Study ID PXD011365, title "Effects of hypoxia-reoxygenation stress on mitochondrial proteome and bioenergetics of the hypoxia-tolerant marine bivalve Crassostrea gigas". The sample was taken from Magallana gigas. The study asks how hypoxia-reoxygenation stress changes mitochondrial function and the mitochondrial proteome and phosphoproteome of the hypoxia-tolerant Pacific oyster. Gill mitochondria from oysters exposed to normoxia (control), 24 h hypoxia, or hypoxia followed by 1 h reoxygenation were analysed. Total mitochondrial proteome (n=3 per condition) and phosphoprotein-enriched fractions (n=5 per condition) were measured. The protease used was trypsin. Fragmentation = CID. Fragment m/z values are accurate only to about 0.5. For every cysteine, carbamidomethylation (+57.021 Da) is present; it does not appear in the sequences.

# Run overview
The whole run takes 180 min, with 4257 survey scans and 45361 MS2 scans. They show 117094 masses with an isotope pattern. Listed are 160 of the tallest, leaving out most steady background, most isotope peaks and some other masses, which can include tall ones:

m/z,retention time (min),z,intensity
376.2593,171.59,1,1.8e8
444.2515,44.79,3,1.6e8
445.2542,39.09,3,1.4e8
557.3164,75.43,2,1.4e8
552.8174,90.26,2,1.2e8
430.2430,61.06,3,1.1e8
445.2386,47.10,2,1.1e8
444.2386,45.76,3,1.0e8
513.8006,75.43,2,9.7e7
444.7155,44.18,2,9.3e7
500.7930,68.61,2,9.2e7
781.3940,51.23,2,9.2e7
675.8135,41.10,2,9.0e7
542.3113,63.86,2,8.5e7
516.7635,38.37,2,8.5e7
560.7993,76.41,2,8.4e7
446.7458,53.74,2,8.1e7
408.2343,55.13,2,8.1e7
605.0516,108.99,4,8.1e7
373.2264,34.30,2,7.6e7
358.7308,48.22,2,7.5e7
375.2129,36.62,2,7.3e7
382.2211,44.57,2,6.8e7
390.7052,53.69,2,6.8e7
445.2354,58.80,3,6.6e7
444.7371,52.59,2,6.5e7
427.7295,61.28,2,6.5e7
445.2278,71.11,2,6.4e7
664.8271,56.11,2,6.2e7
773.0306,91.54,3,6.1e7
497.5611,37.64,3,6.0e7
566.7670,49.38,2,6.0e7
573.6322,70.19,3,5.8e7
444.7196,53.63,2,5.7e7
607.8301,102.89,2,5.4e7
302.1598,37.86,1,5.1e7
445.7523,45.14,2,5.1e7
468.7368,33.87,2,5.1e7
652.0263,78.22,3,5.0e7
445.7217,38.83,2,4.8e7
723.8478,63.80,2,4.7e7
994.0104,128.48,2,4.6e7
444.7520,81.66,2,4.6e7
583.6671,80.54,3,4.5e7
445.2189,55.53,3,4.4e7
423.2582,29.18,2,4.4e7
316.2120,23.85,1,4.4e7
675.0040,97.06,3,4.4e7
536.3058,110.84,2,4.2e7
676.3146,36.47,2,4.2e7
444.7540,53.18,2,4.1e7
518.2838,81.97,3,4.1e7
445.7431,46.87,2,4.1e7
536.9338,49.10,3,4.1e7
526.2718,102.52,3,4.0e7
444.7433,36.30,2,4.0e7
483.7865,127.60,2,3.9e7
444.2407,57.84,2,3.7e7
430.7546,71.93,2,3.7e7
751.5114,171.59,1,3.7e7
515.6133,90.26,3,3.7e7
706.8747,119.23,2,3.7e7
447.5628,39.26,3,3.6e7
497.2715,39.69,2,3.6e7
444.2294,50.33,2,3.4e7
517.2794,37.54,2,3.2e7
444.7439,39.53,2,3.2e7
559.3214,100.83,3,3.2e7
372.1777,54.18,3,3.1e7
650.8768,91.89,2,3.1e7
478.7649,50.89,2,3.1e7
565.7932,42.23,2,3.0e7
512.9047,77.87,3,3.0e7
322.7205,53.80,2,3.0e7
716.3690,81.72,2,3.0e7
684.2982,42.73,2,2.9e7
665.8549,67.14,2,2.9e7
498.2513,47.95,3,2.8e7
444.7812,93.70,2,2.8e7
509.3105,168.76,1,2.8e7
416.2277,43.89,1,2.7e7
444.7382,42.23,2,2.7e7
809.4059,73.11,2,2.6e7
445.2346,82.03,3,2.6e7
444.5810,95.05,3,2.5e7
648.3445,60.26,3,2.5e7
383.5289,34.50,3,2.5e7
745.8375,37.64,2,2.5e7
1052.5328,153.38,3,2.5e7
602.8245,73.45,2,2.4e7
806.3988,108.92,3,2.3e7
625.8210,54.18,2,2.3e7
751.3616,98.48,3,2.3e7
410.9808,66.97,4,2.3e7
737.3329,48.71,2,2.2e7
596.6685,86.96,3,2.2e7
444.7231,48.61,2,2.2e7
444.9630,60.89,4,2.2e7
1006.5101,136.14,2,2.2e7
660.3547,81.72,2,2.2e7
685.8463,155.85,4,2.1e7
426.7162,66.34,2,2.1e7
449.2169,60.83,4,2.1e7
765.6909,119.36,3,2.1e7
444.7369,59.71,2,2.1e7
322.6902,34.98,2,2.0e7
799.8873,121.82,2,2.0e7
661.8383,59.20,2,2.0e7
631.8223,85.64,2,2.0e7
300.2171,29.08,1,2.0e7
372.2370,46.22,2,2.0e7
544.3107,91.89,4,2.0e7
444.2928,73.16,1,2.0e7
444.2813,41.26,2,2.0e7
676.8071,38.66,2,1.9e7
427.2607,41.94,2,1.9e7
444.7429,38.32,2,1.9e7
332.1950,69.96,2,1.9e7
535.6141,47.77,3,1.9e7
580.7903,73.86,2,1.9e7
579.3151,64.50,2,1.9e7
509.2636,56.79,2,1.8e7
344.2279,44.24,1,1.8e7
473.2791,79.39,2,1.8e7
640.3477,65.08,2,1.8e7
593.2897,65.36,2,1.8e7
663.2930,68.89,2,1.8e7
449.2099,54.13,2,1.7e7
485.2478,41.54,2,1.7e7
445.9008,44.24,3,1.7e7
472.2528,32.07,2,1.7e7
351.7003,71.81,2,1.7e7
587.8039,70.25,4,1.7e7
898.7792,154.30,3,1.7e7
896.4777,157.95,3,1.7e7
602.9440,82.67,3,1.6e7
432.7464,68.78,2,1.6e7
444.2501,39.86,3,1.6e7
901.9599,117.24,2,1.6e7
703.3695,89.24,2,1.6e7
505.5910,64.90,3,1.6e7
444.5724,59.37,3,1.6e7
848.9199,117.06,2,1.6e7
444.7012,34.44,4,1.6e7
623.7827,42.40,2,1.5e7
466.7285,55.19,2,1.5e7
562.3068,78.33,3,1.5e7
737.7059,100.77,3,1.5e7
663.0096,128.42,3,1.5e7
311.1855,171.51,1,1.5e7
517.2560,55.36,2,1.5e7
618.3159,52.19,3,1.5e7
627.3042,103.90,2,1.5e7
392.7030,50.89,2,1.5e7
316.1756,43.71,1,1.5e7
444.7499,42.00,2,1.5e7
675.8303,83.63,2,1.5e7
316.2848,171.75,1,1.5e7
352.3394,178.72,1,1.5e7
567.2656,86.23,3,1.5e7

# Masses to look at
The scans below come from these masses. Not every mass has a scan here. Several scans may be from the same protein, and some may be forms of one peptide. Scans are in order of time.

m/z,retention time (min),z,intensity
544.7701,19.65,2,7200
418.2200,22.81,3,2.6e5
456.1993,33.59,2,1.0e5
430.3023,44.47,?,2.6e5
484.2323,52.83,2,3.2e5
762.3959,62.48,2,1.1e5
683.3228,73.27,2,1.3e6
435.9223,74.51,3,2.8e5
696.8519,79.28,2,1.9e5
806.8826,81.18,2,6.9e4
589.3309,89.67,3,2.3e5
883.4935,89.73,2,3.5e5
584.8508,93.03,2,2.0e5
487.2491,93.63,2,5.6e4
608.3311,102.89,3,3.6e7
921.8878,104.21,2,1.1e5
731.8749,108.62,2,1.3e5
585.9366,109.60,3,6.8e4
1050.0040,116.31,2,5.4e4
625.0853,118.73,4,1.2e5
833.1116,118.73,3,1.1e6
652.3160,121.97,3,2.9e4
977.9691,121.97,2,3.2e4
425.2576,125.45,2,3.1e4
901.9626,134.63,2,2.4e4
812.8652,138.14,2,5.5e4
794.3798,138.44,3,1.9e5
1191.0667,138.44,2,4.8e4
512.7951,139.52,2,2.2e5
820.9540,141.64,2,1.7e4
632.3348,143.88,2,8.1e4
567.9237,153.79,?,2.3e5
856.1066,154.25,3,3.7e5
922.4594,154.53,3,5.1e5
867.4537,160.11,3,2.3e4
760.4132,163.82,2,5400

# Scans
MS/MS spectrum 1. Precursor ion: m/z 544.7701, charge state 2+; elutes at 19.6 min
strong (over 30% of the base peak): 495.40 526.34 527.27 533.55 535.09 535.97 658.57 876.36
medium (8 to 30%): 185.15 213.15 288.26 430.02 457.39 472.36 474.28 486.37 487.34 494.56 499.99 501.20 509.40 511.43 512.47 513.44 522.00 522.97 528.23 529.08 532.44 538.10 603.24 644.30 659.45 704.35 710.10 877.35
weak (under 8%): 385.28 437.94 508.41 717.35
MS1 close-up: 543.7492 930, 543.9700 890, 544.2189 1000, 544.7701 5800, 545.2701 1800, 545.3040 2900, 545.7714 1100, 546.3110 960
Candidates:
1. VLGDTENGQR, 99%
Protein: Presenilin (CGI_10019579, K1PKB7, Magallana gigas)
Peak assignments: 185.15 a2 | 213.15 b2 | 385.28 b4 | 474.28 y4 | 486.37 b5 or y9-18(2+) | 495.40 y9(2+) | 535.97 precursor-18(2+) | 603.24 y5 | 704.35 y6 | 876.36 y8 | 877.35 y8 13C

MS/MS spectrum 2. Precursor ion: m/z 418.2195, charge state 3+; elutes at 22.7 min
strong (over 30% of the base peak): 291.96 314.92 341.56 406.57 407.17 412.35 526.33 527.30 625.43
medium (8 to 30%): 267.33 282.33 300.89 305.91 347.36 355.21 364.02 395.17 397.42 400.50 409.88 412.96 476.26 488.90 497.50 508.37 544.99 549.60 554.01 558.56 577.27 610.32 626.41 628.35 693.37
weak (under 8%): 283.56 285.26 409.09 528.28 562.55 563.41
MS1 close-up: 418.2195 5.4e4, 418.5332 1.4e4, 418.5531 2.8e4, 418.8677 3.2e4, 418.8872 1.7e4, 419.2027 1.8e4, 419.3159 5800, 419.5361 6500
Candidates:
1. HFQNTVEHLK, 99%
Protein: Vacuolar protein sorting-associated protein 35 (A0A8W8JX11, Magallana gigas)
Peak assignments: 285.26 b2 | 314.92 b5(2+) | 397.42 y3 | 412.35 precursor-18(3+) | 497.50 b8(2+) | 508.37 y4-18 | 526.33 y4 | 544.99 b9-18(2+) | 554.01 b9(2+) | 558.56 y9(2+) | 610.32 b5-18 | 625.43 y5 | 626.41 y5 13C | 628.35 b5

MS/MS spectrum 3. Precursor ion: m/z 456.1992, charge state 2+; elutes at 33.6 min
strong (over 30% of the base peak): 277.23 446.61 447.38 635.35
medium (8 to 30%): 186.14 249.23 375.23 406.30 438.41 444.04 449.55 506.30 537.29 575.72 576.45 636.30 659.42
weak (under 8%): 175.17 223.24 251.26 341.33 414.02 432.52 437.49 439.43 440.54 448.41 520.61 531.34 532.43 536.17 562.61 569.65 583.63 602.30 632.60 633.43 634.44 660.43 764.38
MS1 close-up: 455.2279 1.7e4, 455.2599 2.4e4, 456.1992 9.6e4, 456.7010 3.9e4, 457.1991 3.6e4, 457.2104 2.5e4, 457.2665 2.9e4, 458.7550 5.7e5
Candidates:
1. FEEMAER, 85%
Protein: High mobility group protein DSP1 (CGI_10023724, K1RFU8, Magallana gigas)
Peak assignments: 175.17 y1 | 249.23 a2 | 277.23 b2 | 375.23 y3 | 406.30 b3 | 447.38 precursor-18(2+) | 506.30 y4 | 537.29 b4 | 635.35 y5 | 636.30 y5 13C | 764.38 y6

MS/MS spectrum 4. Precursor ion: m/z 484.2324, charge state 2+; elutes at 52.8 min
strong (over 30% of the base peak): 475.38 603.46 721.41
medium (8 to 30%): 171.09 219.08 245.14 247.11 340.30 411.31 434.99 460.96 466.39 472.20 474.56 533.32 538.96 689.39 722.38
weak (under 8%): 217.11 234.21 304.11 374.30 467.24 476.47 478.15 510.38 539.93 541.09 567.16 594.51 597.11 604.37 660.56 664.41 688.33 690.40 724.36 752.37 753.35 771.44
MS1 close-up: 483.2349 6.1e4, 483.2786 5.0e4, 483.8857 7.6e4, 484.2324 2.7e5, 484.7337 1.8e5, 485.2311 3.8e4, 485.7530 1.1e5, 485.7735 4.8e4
Candidates:
1. DMGMTVVSK, 99%
Protein: Adipophilin (CGI_10003372, K1PJC1, Magallana gigas)
Peak assignments: 217.11 y2-17 | 219.08 a2 | 234.21 y2 | 247.11 b2 | 304.11 b3 | 475.38 precursor-18(2+) | 533.32 y5 | 664.41 y6 | 721.41 y7 | 722.38 y7 13C

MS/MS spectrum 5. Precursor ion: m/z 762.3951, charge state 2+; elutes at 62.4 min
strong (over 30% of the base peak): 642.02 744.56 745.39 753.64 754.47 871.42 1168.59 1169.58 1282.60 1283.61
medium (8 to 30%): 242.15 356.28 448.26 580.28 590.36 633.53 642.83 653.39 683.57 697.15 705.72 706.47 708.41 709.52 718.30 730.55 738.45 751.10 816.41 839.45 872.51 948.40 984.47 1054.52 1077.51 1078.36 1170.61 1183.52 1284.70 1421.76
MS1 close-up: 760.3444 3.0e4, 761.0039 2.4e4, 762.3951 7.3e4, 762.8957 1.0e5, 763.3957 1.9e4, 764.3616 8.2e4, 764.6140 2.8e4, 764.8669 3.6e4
Candidates:
1. IQNPSLYQQYAAK, 99%
Protein: Poly [ADP-ribose] polymerase (A0A8W8MP30, Magallana gigas)
Peak assignments: 242.15 b2 | 356.28 b3 | 580.28 y5 | 642.02 y11(2+) | 653.39 b6 | 708.41 y6 | 709.52 y6 13C | 753.64 precursor-18(2+) | 816.41 b7 | 871.42 y7 | 872.51 y7 13C | 984.47 y8 | 1054.52 b9-18 or y9-17 | 1168.59 y10 | 1169.58 y10 13C | 1282.60 y11 | 1283.61 y11 13C

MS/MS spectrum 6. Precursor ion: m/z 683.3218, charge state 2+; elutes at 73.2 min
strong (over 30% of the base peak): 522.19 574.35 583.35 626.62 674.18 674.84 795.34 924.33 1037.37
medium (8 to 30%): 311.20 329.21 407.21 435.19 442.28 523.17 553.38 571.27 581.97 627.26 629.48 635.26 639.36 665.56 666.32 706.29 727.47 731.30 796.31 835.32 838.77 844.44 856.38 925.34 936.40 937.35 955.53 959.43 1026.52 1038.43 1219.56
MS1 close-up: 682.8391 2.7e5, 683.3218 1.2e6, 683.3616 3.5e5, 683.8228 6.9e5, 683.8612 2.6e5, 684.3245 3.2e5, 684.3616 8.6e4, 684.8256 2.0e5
Candidates:
1. LSQLECIDMEK, 99%
Protein: Vacuolar protein sorting-associated protein 35 (A0A8W8JX11, Magallana gigas)
Peak assignments: 311.20 b3-18 | 329.21 b3 | 407.21 y3 | 442.28 b4 | 522.19 y4 | 523.17 y4 13C | 571.27 b5 | 574.35 y9-18(2+) | 583.35 y9(2+) | 626.62 y10(2+) | 635.26 y5 | 674.18 precursor-18(2+) | 731.30 b6 | 795.34 y6 | 796.31 y6 13C | 844.44 b7 | 924.33 y7 | 925.34 y7 13C | 959.43 b8 | 1037.37 y8 | 1038.43 y8 13C | 1219.56 b10

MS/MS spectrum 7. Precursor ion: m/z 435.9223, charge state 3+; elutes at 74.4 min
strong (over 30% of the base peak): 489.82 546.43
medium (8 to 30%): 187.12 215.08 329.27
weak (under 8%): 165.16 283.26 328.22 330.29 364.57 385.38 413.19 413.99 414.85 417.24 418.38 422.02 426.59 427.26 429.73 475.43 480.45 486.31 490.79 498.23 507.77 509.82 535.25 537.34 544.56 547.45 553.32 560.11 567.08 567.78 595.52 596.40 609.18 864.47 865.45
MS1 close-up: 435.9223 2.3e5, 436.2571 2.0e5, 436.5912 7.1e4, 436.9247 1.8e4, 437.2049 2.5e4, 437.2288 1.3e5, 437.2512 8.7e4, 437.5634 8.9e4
Candidates:
1. DVLPKPDVIPGR, 99%
Protein: N-terminal EF-hand calcium-binding protein 1 (CGI_10010064, K1R0F1, Magallana gigas)
Peak assignments: 187.12 a2 | 215.08 b2 | 328.22 b3 | 329.27 y3 | 480.45 b9-18(2+) | 546.43 y10(2+) | 553.32 b5 | 864.47 b8 | 865.45 b8 13C

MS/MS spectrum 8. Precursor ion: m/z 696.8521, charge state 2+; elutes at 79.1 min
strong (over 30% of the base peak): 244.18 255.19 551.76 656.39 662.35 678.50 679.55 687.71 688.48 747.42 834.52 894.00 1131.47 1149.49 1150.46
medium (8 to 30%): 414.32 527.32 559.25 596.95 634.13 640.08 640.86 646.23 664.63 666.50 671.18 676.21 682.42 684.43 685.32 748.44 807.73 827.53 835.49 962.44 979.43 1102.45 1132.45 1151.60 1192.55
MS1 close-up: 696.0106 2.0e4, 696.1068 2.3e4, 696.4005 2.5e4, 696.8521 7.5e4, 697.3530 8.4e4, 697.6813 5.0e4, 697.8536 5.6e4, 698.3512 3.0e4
Candidates:
1. LSDDQSGYLGIPK, 99%
Protein: Adenosylhomocysteinase (CGI_10020662, K1RW85, Magallana gigas)
Peak assignments: 244.18 y2 | 414.32 y4 | 527.32 y5 | 559.25 b5 | 596.95 y11(2+) | 646.23 b6 | 685.32 b7-18 | 687.71 precursor-18(2+) | 747.42 y7 | 748.44 y7 13C | 834.52 y8 | 835.49 y8 13C | 962.44 y9 or b9-17 | 979.43 b9 | 1131.47 b11-18 | 1149.49 b11 | 1150.46 b11 13C | 1192.55 y11

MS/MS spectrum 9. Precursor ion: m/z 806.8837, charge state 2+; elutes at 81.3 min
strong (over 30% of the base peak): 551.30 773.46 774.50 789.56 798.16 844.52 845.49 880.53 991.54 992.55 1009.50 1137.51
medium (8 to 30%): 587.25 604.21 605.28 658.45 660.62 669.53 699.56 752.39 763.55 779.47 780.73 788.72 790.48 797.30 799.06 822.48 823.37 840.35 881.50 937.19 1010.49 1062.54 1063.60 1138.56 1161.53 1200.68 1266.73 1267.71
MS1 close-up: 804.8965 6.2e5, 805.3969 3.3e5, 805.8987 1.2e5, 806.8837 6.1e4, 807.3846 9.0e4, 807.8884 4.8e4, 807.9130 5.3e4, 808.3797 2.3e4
Candidates:
1. GTDYNAFAN(+0.98)GNLQVK, 85%
Protein: Interferon-induced protein 44-like protein (CGI_10024071, K1QNQ2, Magallana gigas)
Peak assignments: 551.30 b5 | 604.21 b6-18 | 605.28 b6-17 | 658.45 y6 | 752.39 b7-17 | 773.46 y7 | 774.50 y7 13C | 798.16 precursor-18(2+) | 823.37 b8-17 | 840.35 b8 | 844.52 y8 | 845.49 y8 13C | 991.54 y9 | 992.55 y9 13C | 1062.54 y10 | 1063.60 y10 13C

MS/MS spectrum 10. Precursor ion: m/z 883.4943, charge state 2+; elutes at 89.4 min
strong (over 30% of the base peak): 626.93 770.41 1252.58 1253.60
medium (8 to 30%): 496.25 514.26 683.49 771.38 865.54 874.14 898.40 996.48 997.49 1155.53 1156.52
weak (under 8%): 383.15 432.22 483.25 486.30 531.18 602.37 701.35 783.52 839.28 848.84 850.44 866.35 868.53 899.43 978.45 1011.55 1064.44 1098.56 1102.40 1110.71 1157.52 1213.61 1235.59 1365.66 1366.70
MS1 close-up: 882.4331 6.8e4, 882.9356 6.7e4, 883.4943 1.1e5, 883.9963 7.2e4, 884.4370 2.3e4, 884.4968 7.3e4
Candidates:
1. VTSILPGSLQPAAVQER, 99%
Protein: Adipophilin (CGI_10003372, K1PJC1, Magallana gigas)
Peak assignments: 383.15 b4-18 | 432.22 y3 | 486.30 a5 | 496.25 b5-18 | 514.26 b5 | 531.18 y4 | 602.37 y5 | 626.93 y12(2+) | 683.49 y13(2+) | 770.41 y7 | 771.38 y7 13C | 783.52 y15(2+) | 850.44 b9-18 | 868.53 b9 | 874.14 precursor-18(2+) | 898.40 y8 | 899.43 y8 13C | 978.45 b10-18 | 996.48 b10 | 997.49 b10 13C | 1011.55 y9 | 1098.56 y10 | 1155.53 y11 | 1252.58 y12 | 1253.60 y12 13C | 1365.66 y13 | 1366.70 y13 13C

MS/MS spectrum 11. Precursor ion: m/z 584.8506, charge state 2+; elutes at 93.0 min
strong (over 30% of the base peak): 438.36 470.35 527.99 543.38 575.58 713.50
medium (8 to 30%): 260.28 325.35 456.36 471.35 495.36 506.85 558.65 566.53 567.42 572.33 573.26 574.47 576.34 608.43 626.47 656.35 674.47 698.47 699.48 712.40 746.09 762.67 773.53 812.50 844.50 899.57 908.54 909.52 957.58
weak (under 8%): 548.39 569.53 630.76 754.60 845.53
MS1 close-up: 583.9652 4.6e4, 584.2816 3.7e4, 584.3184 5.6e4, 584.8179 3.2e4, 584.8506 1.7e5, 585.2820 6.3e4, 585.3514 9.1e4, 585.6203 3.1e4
Candidates:
1. GVLSVGIPGELK, 99%
Protein: Gamma-glutamyltranspeptidase 1 (A0A8W8LF55, Magallana gigas)
Peak assignments: 260.28 y2 | 438.36 b5-18 | 456.36 b5 | 495.36 b6-18 | 506.85 y10(2+) | 543.38 y5 | 575.58 precursor-18(2+) | 608.43 b7-18 | 626.47 b7 | 656.35 y6 | 713.50 y7 | 812.50 y8 | 899.57 y9

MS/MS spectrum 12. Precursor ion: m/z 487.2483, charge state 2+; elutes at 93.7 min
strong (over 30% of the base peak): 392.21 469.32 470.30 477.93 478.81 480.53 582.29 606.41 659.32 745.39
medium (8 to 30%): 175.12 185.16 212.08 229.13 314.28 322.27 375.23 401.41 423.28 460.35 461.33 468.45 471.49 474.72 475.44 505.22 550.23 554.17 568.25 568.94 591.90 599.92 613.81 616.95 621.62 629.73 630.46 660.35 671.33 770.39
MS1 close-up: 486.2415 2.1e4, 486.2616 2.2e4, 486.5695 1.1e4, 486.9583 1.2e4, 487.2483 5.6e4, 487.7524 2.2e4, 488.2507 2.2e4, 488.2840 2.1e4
Candidates:
1. NNYLFFR, 99%
Protein: Prostaglandin E2 receptor EP4 subtype (CGI_10006695, K1PMV1, Magallana gigas)
Peak assignments: 175.12 y1 | 212.08 b2-17 | 229.13 b2 | 322.27 y2 | 375.23 b3-17 | 392.21 b3 | 469.32 y3 | 477.93 precursor-18(2+) | 505.22 b4 | 582.29 y4 | 745.39 y5

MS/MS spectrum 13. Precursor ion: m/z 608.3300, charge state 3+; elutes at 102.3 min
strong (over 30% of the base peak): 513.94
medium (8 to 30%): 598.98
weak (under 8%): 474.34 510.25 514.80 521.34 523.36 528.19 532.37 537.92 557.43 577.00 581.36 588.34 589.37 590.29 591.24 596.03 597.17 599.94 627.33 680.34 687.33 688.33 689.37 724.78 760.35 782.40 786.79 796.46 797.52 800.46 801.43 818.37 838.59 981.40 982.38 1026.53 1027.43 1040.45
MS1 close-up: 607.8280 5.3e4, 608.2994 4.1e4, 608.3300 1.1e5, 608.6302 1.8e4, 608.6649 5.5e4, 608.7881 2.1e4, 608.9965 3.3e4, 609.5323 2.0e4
Candidates:
1. TPVLHFSPALYSYVTK, 90%
Protein: Guanine nucleotide-binding protein-like 1 (CGI_10002420, K1PEL4, Magallana gigas)
Peak assignments: 521.34 y9(2+) | 760.35 y6

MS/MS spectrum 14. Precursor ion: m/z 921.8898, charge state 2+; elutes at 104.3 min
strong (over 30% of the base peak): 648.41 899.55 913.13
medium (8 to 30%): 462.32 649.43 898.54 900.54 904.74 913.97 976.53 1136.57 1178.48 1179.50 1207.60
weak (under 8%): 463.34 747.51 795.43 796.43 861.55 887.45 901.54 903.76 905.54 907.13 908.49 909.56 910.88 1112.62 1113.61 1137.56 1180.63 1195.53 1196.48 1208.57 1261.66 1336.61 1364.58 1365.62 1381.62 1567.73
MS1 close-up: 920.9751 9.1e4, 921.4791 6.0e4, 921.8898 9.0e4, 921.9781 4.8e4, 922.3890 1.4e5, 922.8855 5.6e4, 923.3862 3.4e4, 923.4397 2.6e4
Candidates:
1. QFACEACDNVWWTR, 99%
Protein: Uncharacterized protein (A0A8W8JQI7, Magallana gigas)
Peak assignments: 462.32 y3 | 463.34 y3 13C | 648.41 y4 | 649.43 y4 13C | 747.51 y5 | 861.55 y6 | 913.13 precursor-18(2+) | 976.53 y7 | 1136.57 y8 | 1137.56 y8 13C | 1178.48 b10-17 | 1179.50 b10-17 13C | 1195.53 b10 | 1196.48 b10 13C | 1207.60 y9 | 1208.57 y9 13C | 1336.61 y10 | 1364.58 b11-17 | 1365.62 b11-17 13C | 1381.62 b11

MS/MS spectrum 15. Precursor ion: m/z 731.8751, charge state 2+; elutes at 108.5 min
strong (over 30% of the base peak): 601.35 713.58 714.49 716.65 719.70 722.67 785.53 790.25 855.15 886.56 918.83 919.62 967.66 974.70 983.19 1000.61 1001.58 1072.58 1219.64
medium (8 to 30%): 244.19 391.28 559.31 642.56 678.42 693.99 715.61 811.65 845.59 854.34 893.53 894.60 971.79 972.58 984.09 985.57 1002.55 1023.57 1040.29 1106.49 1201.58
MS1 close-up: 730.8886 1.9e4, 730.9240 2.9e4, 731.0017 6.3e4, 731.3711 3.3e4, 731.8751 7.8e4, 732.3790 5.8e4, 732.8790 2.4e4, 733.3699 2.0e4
Candidates:
1. NEFSVTALDELPK, 99%
Protein: Solute carrier family 35 member F6 (A0A8W8I3N9, Magallana gigas)
Peak assignments: 244.19 y2 or b2 | 391.28 b3 | 559.31 b5-18 | 601.35 y5 | 678.42 b6 | 714.49 y6 | 715.61 y6 13C | 722.67 precursor-18(2+) | 785.53 y7 | 886.56 y8 | 985.57 y9 | 1072.58 y10 | 1106.49 b10 | 1201.58 b11-18 | 1219.64 y11 or b11

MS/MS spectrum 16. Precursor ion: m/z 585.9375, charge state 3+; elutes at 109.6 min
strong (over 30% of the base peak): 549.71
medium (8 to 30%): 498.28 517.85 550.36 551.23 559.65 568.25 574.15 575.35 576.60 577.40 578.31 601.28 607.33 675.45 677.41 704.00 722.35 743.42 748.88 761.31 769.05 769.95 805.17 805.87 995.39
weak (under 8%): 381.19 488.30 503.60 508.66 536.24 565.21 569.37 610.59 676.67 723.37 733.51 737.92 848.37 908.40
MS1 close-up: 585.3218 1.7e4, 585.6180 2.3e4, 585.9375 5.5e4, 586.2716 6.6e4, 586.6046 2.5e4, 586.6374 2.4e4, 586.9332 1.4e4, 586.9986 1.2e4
Candidates:
1. RTDDICSWDAEFLK, 99%
Protein: S-phase kinase-associated protein 1 (A0A8W8NL98, Magallana gigas)
Peak assignments: 381.19 b6(2+) | 488.30 b4 | 498.28 y8(2+) | 508.66 b8-18(2+) | 517.85 b8(2+) | 536.24 y4 | 575.35 b9(2+) | 578.31 y9(2+) | 601.28 b5 | 607.33 y5 | 610.59 b10(2+) | 675.45 b11(2+) | 722.35 y6 | 723.37 y6 13C | 748.88 b12(2+) | 761.31 b6 | 848.37 b7 | 908.40 y7 | 995.39 y8

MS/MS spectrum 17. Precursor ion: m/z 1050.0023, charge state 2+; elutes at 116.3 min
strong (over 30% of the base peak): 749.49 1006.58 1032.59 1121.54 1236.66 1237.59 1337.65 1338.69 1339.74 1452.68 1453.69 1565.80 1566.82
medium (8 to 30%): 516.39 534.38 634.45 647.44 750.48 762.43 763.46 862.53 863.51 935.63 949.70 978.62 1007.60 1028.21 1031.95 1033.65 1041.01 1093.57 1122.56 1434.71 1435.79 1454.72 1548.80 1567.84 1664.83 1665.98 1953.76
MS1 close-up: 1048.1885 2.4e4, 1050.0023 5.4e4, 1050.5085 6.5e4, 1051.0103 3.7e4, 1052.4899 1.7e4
Candidates:
1. (-17.03)-QTTGLYQASGVTFDNSDLAK, 30%
2. NIM(+15.99)ETSAVCVTDKAIDGMK, 20%
Protein: Uncharacterized protein (A0A8W8IYF5, Magallana gigas), if the peptide is right
Peak assignments (first sequence): 647.44 y6 or b6 | 762.43 y7 | 763.46 y7 13C | 1041.01 precursor-18(2+) | 1337.65 b13 | 1338.69 b13 13C | 1434.71 b14-18 or y14-18 | 1435.79 b14-17 or y14-17 | 1452.68 y14 | 1453.69 y14 13C | 1548.80 b15-18

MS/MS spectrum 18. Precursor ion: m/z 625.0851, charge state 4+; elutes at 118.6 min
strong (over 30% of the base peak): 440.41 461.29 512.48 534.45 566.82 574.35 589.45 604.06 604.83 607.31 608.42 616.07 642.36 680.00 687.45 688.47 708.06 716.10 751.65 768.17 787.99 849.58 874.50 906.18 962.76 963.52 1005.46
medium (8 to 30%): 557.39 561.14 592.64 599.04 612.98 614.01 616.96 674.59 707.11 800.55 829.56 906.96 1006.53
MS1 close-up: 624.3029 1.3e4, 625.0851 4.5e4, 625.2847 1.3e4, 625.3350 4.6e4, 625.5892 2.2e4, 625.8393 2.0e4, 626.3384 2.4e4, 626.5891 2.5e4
Candidates:
1. FIHLLQAEDPNQQYLILNTAR, 90%
Protein: Vacuolar protein sorting-associated protein 35 (A0A8W8JX11, Magallana gigas)
Peak assignments: 461.29 y4 | 534.45 b9(2+) | 557.39 y5-17 | 574.35 y5 | 687.45 y6 | 707.11 y12-18(2+) | 716.10 y12(2+) | 768.17 b13(2+) | 800.55 y7 | 849.58 b14(2+) | 906.18 b15(2+) | 962.76 b16(2+)

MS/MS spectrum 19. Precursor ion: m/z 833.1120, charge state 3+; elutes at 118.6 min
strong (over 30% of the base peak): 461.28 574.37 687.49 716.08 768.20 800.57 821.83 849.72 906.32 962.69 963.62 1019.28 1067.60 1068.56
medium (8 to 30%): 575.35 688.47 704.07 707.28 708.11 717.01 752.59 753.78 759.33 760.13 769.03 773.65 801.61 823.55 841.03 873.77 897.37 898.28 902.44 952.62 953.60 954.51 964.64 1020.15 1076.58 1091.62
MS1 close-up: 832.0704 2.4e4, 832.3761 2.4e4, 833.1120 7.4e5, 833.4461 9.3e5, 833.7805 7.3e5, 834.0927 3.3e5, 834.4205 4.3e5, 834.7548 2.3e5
Same neutral mass as scan 18, in a different charge state and at about the same time. Shared peaks include that scan's b14(2+), b15(2+), b16(2+), y4, y5, y6, y7 and y12(2+).
Candidates:
1. FIHLLQAEDPNQQYLILNTAR, 99%
Protein: Vacuolar protein sorting-associated protein 35 (A0A8W8JX11, Magallana gigas)
Peak assignments: 461.28 y4 | 574.37 y5 | 575.35 y5 13C | 687.49 y6 | 688.47 y6 13C | 704.07 b12(2+) | 716.08 y12(2+) | 752.59 b6 | 768.20 b13(2+) | 773.65 y13(2+) | 800.57 y7 | 801.61 y7 13C | 823.55 b7 | 849.72 b14(2+) | 873.77 y15(2+) | 906.32 b15(2+) | 952.62 b8 | 953.60 b16-18(2+) | 962.69 b16(2+) | 963.62 y8 | 964.64 y8 13C | 1019.28 b17(2+) | 1067.60 b9 | 1091.62 y9

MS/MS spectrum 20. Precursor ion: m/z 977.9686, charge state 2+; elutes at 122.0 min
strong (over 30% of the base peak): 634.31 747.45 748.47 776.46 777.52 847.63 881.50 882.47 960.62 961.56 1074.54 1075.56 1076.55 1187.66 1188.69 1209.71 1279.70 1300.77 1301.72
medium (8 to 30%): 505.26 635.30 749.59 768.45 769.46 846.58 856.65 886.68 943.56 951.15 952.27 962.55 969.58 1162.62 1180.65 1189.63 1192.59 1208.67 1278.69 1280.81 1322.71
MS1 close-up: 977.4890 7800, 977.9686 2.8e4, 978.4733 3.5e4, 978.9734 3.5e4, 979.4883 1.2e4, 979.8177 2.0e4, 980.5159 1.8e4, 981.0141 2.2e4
Candidates:
1. LMCSYLINNVLENDTR, 99%
Protein: Vacuolar protein sorting-associated protein 35 (A0A8W8JX11, Magallana gigas)
Peak assignments: 505.26 y4 | 634.31 y5 | 635.30 y5 13C | 747.45 y6 | 768.45 b6 | 846.58 y7 | 881.50 b7 | 943.56 y8-17 | 960.62 y8 | 1074.54 y9 | 1180.65 a10 | 1187.66 y10 | 1208.67 b10 | 1300.77 y11

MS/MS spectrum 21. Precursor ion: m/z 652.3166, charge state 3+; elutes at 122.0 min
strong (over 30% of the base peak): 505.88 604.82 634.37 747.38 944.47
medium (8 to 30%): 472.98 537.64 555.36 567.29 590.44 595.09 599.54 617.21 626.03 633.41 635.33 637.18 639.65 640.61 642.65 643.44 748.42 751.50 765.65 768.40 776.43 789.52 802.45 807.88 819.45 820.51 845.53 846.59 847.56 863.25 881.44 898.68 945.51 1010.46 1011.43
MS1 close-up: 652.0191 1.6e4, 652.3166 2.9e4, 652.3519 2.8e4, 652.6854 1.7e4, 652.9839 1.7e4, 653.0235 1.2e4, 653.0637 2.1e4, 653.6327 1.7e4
Same neutral mass as scan 20, in a different charge state and at about the same time. Shared peaks include that scan's b6, b7, y5, y6 and y7.
Candidates:
1. LMCSYLINNVLENDTR, 90%
Protein: Vacuolar protein sorting-associated protein 35 (A0A8W8JX11, Magallana gigas)
Peak assignments: 555.36 b9(2+) | 604.82 b10(2+) | 634.37 y5 | 635.33 y5 13C | 747.38 y6 | 748.42 y6 13C | 768.40 b6 | 846.59 y7 | 881.44 b7

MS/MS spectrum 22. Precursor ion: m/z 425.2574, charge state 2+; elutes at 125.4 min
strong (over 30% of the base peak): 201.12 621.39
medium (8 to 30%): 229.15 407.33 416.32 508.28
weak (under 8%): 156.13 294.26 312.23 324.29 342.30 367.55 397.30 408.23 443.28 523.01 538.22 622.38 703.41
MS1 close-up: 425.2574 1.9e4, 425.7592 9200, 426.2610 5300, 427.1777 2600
Candidates:
1. DILTLFK, 90%
2. DLLTLFK, 5%
Protein: glutathione gamma-glutamylcysteinyltransferase (A0A8W8J8Z8, Magallana gigas)
Peak assignments (first sequence): 201.12 a2 | 229.15 b2 | 294.26 y2 | 342.30 b3 | 407.33 y3 | 408.23 y3 13C | 416.32 precursor-18(2+) | 443.28 b4 | 508.28 y4 | 621.39 y5 | 622.38 y5 13C | 703.41 b6

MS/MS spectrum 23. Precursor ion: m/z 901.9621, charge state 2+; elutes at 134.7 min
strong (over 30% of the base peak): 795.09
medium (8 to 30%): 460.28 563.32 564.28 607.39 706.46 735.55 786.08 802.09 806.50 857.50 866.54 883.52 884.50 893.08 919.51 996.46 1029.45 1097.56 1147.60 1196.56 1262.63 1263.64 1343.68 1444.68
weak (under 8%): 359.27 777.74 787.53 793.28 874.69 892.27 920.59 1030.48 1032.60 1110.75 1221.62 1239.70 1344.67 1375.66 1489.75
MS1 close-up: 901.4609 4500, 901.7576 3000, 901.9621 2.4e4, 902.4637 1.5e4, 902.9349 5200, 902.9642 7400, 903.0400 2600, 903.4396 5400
Candidates:
1. AEINLDDINVVFTPDK, 99%
Protein: Arf-GAP with dual PH domain-containing protein 1 (A0A8W8IG83, Magallana gigas)
Peak assignments: 359.27 y3 | 460.28 y4 | 607.39 y5 | 706.46 y6 | 787.53 y7-18 | 802.09 y14(2+) | 857.50 y15-18(2+) | 866.54 y15(2+) or b8-18 | 884.50 b8 | 893.08 precursor-18(2+) | 919.51 y8 | 920.59 y8 13C | 1032.60 y9 | 1097.56 b10 | 1147.60 y10 | 1196.56 b11 | 1262.63 y11 | 1263.64 y11 13C | 1343.68 b12 | 1344.67 b12 13C | 1375.66 y12 | 1444.68 b13 | 1489.75 y13

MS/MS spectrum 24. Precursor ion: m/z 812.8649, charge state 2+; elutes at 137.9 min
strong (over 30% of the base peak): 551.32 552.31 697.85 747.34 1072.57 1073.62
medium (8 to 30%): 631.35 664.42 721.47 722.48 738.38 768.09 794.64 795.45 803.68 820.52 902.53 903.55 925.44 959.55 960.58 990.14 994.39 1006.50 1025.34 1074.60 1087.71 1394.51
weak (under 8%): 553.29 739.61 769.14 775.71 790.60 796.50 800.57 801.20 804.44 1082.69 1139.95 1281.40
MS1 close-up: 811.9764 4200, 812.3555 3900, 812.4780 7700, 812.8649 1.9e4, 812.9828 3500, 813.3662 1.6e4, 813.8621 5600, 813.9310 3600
Candidates:
1. DGSETEGPSYEELVL, 60%
Protein: Vacuolar protein sorting-associated protein 35 (A0A8W8JX11, Magallana gigas), if the peptide is right
Peak assignments: 803.68 precursor-18(2+) | 1006.50 y9 | 1281.40 b12 | 1394.51 b13

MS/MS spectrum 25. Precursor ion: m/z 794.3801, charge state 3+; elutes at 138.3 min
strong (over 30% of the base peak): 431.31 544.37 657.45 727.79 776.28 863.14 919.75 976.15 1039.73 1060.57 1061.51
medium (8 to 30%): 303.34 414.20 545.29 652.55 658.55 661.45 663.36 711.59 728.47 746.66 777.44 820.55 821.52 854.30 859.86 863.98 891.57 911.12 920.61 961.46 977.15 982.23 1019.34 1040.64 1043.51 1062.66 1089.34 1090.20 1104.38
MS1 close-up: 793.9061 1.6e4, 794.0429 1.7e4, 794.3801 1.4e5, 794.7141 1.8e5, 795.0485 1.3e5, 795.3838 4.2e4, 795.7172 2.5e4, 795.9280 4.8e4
Candidates:
1. GFVDEDLNAVEEDQYLLQQR, 99%
Protein: N-terminal EF-hand calcium-binding protein 1 (CGI_10010064, K1R0F1, Magallana gigas)
Peak assignments: 303.34 y2 | 414.20 y3-17 | 431.31 y3 | 544.37 y4 | 545.29 y4 13C | 652.55 y10-18(2+) | 657.45 y5 | 658.55 y5 13C | 661.45 y10(2+) | 663.36 b6 | 746.66 y12(2+) | 776.28 b7 | 777.44 b7 13C | 820.55 y6 | 821.52 y6 13C | 859.86 y14(2+) | 863.14 b15(2+) | 919.75 b16(2+) | 961.46 b9 | 976.15 b17(2+) | 982.23 y16(2+) | 1039.73 y17(2+) | 1043.51 b10-17 | 1060.57 b10 | 1061.51 b10 13C | 1089.34 y18(2+) | 1104.38 b19(2+)

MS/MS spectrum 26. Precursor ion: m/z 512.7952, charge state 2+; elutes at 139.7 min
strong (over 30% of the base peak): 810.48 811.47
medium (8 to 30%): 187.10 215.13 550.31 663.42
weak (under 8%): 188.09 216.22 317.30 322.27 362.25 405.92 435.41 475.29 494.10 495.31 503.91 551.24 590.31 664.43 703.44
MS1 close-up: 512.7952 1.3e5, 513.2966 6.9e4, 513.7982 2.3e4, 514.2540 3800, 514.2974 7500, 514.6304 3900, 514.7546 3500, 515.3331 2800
Candidates:
1. TIFLDIFR, 99%
Protein: N-terminal EF-hand calcium-binding protein 1 (CGI_10010064, K1R0F1, Magallana gigas)
Peak assignments: 187.10 a2 | 215.13 b2 | 322.27 y2 | 362.25 b3 | 405.92 y6(2+) | 475.29 b4 | 503.91 precursor-18(2+) | 550.31 y4 | 551.24 y4 13C | 590.31 b5 | 663.42 y5 | 664.43 y5 13C | 703.44 b6 | 810.48 y6 | 811.47 y6 13C

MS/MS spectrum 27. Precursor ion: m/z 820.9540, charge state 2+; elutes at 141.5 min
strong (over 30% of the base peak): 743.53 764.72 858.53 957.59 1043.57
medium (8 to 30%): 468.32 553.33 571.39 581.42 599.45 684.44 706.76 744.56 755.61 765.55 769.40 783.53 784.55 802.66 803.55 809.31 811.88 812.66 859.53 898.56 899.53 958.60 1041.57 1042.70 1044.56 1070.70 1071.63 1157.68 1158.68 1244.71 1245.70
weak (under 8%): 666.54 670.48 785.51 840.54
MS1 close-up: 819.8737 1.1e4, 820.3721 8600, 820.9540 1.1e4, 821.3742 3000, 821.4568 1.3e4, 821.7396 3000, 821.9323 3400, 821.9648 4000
Candidates:
1. LPWSSLVDPVTSLAR, 99%
Protein: Gamma-glutamyltranspeptidase 1 (A0A8W8LF55, Magallana gigas)
Peak assignments: 553.33 b5-18 | 571.39 b5 | 666.54 b6-18 | 684.44 b6 | 743.53 y7 | 744.56 y7 13C | 764.72 y14(2+) | 783.53 b7 | 784.55 b7 13C | 811.88 precursor-18(2+) | 840.54 y8-18 | 858.53 y8 | 859.53 y8 13C | 898.56 b8 | 899.53 b8 13C | 957.59 y9 | 958.60 y9 13C | 1070.70 y10 | 1071.63 y10 13C | 1157.68 y11 | 1158.68 y11 13C | 1244.71 y12 | 1245.70 y12 13C

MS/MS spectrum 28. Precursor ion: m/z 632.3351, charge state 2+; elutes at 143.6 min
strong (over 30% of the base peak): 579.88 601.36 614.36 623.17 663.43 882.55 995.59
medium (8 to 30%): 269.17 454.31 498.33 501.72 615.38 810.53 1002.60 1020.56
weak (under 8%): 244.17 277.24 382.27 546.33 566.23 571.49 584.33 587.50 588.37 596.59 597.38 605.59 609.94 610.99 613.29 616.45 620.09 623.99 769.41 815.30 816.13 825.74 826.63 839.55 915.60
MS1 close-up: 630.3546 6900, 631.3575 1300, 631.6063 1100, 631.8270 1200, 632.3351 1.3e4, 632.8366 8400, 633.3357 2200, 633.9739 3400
Candidates:
1. NEPIFPALIYS, 99%
Protein: Presenilin (CGI_10019579, K1PKB7, Magallana gigas)
Peak assignments: 244.17 b2 | 269.17 y2 | 382.27 y3 | 454.31 b4 | 584.33 b5-17 | 601.36 b5 | 623.17 precursor-18(2+) | 663.43 y6 | 769.41 b7 | 810.53 y7 | 882.55 b8 | 995.59 b9 | 1002.60 y9-18 | 1020.56 y9

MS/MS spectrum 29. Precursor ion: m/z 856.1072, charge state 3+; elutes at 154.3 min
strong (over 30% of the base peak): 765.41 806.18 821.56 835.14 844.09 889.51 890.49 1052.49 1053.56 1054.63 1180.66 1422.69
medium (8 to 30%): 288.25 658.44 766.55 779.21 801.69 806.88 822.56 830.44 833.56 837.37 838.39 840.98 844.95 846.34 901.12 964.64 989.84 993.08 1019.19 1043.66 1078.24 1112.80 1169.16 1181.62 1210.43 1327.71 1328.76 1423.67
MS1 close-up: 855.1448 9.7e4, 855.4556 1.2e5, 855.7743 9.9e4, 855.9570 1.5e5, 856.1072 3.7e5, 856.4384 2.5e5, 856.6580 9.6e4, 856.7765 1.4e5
Candidates:
1. IVENLLTDYLANNEANEALTAFK, 60%
Protein: Eukaryotic translation initiation factor 4 gamma 2 (A0A8W8N1R8, Magallana gigas), if the peptide is right
Peak assignments: 765.41 b7-18 | 766.55 b7-18 13C | 779.21 y7 | 835.14 y15(2+) | 837.37 b15(2+) | 964.64 y9 | 1043.66 b9-18 | 1210.43 b22(2+)

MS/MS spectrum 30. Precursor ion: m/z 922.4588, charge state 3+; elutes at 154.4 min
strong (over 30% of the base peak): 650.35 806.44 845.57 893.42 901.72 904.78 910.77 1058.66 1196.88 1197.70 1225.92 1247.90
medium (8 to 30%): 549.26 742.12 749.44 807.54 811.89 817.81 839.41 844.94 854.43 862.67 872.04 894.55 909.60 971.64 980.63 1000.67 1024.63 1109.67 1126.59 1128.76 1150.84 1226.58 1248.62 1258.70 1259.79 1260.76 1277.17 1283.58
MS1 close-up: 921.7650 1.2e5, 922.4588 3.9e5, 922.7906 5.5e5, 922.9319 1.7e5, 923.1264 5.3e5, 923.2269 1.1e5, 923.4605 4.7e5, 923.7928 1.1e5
Candidates: no confident match

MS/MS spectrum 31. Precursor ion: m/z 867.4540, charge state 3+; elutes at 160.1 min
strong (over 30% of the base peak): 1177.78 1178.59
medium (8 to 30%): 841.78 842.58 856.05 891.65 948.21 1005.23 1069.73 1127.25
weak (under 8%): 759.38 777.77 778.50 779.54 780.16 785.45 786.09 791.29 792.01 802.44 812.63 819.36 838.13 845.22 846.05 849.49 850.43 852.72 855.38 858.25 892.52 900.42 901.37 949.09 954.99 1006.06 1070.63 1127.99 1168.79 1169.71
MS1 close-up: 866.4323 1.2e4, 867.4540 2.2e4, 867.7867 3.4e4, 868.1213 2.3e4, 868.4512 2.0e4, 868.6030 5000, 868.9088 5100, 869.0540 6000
Candidates:
1. FVTDENLVQVLLEEIVCSTVHR, 90%
Protein: Vacuolar protein sorting-associated protein 51 homolog (CGI_10005619, K1PPB4, Magallana gigas)
Peak assignments: 759.38 y6 | 819.36 b7 | 841.78 y14(2+) | 891.65 y15(2+) | 948.21 y16(2+) | 1005.23 y17(2+) | 1069.73 y18(2+) | 1127.25 y19(2+) | 1177.78 y20(2+)

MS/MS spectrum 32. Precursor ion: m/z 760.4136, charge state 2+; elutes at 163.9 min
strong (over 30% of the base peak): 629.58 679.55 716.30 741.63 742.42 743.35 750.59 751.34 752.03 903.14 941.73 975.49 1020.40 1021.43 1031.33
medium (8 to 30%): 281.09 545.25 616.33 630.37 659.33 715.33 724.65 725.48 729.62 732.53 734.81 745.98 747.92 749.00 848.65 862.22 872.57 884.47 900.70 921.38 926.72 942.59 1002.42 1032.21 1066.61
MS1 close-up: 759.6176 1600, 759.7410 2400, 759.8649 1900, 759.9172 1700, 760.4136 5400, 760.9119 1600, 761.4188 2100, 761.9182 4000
Candidates: unidentified

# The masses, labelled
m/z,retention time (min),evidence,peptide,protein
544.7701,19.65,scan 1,VLGDTENGQR,Presenilin (K1PKB7)
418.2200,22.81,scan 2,HFQNTVEHLK,Vacuolar protein sorting-associated protein 35 (A0A8W8JX11)
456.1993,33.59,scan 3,FEEMAER,High mobility group protein DSP1 (K1RFU8)
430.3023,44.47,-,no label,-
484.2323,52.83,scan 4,DMGMTVVSK,Adipophilin (K1PJC1)
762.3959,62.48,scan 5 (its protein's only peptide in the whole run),IQNPSLYQQYAAK,Poly [ADP-ribose] polymerase (A0A8W8MP30) (rests on one peptide)
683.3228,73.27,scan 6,LSQLECIDMEK,Vacuolar protein sorting-associated protein 35 (A0A8W8JX11)
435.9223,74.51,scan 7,DVLPKPDVIPGR,N-terminal EF-hand calcium-binding protein 1 (K1R0F1)
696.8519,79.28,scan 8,LSDDQSGYLGIPK,Adenosylhomocysteinase (K1RW85)
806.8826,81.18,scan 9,GTDYNAFAN(+0.98)GNLQVK,Interferon-induced protein 44-like protein (K1QNQ2)
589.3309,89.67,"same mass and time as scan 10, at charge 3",VTSILPGSLQPAAVQER,Adipophilin (K1PJC1)
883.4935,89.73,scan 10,VTSILPGSLQPAAVQER,Adipophilin (K1PJC1)
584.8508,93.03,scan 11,GVLSVGIPGELK,Gamma-glutamyltranspeptidase 1 (A0A8W8LF55)
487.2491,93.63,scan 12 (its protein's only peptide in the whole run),NNYLFFR,Prostaglandin E2 receptor EP4 subtype (K1PMV1) (rests on one peptide)
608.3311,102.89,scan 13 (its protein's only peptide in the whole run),TPVLHFSPALYSYVTK,Guanine nucleotide-binding protein-like 1 (K1PEL4) (rests on one peptide)
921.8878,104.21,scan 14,QFACEACDNVWWTR,Uncharacterized protein (A0A8W8JQI7)
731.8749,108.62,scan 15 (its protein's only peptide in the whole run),NEFSVTALDELPK,Solute carrier family 35 member F6 (A0A8W8I3N9) (rests on one peptide)
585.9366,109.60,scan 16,RTDDICSWDAEFLK,S-phase kinase-associated protein 1 (A0A8W8NL98)
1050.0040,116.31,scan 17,(-17.03)-QTTGLYQASGVTFDNSDLAK (only a guess),"Uncharacterized protein (A0A8W8IYF5), if the peptide is right"
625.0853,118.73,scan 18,FIHLLQAEDPNQQYLILNTAR,Vacuolar protein sorting-associated protein 35 (A0A8W8JX11)
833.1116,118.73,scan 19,FIHLLQAEDPNQQYLILNTAR,Vacuolar protein sorting-associated protein 35 (A0A8W8JX11)
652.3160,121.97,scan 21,LMCSYLINNVLENDTR,Vacuolar protein sorting-associated protein 35 (A0A8W8JX11)
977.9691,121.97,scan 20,LMCSYLINNVLENDTR,Vacuolar protein sorting-associated protein 35 (A0A8W8JX11)
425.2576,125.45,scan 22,DILTLFK,glutathione gamma-glutamylcysteinyltransferase (A0A8W8J8Z8)
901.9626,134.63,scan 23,AEINLDDINVVFTPDK,Arf-GAP with dual PH domain-containing protein 1 (A0A8W8IG83)
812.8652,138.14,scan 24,DGSETEGPSYEELVL (uncertain),"Vacuolar protein sorting-associated protein 35 (A0A8W8JX11), if the peptide is right"
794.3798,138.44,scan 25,GFVDEDLNAVEEDQYLLQQR,N-terminal EF-hand calcium-binding protein 1 (K1R0F1)
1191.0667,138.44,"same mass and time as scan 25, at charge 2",GFVDEDLNAVEEDQYLLQQR,N-terminal EF-hand calcium-binding protein 1 (K1R0F1)
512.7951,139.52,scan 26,TIFLDIFR,N-terminal EF-hand calcium-binding protein 1 (K1R0F1)
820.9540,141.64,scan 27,LPWSSLVDPVTSLAR,Gamma-glutamyltranspeptidase 1 (A0A8W8LF55)
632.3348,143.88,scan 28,NEPIFPALIYS,Presenilin (K1PKB7)
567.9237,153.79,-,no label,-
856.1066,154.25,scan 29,IVENLLTDYLANNEANEALTAFK (uncertain),"Eukaryotic translation initiation factor 4 gamma 2 (A0A8W8N1R8), if the peptide is right"
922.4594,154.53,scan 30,no label,-
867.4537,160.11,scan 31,FVTDENLVQVLLEEIVCSTVHR,Vacuolar protein sorting-associated protein 51 homolog (K1PPB4)
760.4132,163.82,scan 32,no label,-

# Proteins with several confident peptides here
- Scans 1 and 28: 2 peptides of Presenilin (CGI_10019579, K1PKB7, Magallana gigas). These scans cover residues 290-300 and 372-381 of its 489 residues.
- Scans 2, 6, 18, 19, 20 and 21: 4 peptides of Vacuolar protein sorting-associated protein 35 (A0A8W8JX11, Magallana gigas). These scans cover residues 230-240, 442-457, 501-521 and 775-784 of its 802 residues. Scan 24 may belong here too.
- Scans 4 and 10: 2 peptides of Adipophilin (CGI_10003372, K1PJC1, Magallana gigas). These scans cover residues 179-187 and 351-367 of its 473 residues.
- Scans 7, 25 and 26: 3 peptides of N-terminal EF-hand calcium-binding protein 1 (CGI_10010064, K1R0F1, Magallana gigas). These scans cover residues 6-13, 125-136 and 184-203 of its 301 residues.
- Scans 11 and 27: 2 peptides of Gamma-glutamyltranspeptidase 1 (A0A8W8LF55, Magallana gigas). These scans cover residues 185-196 and 208-222 of its 624 residues.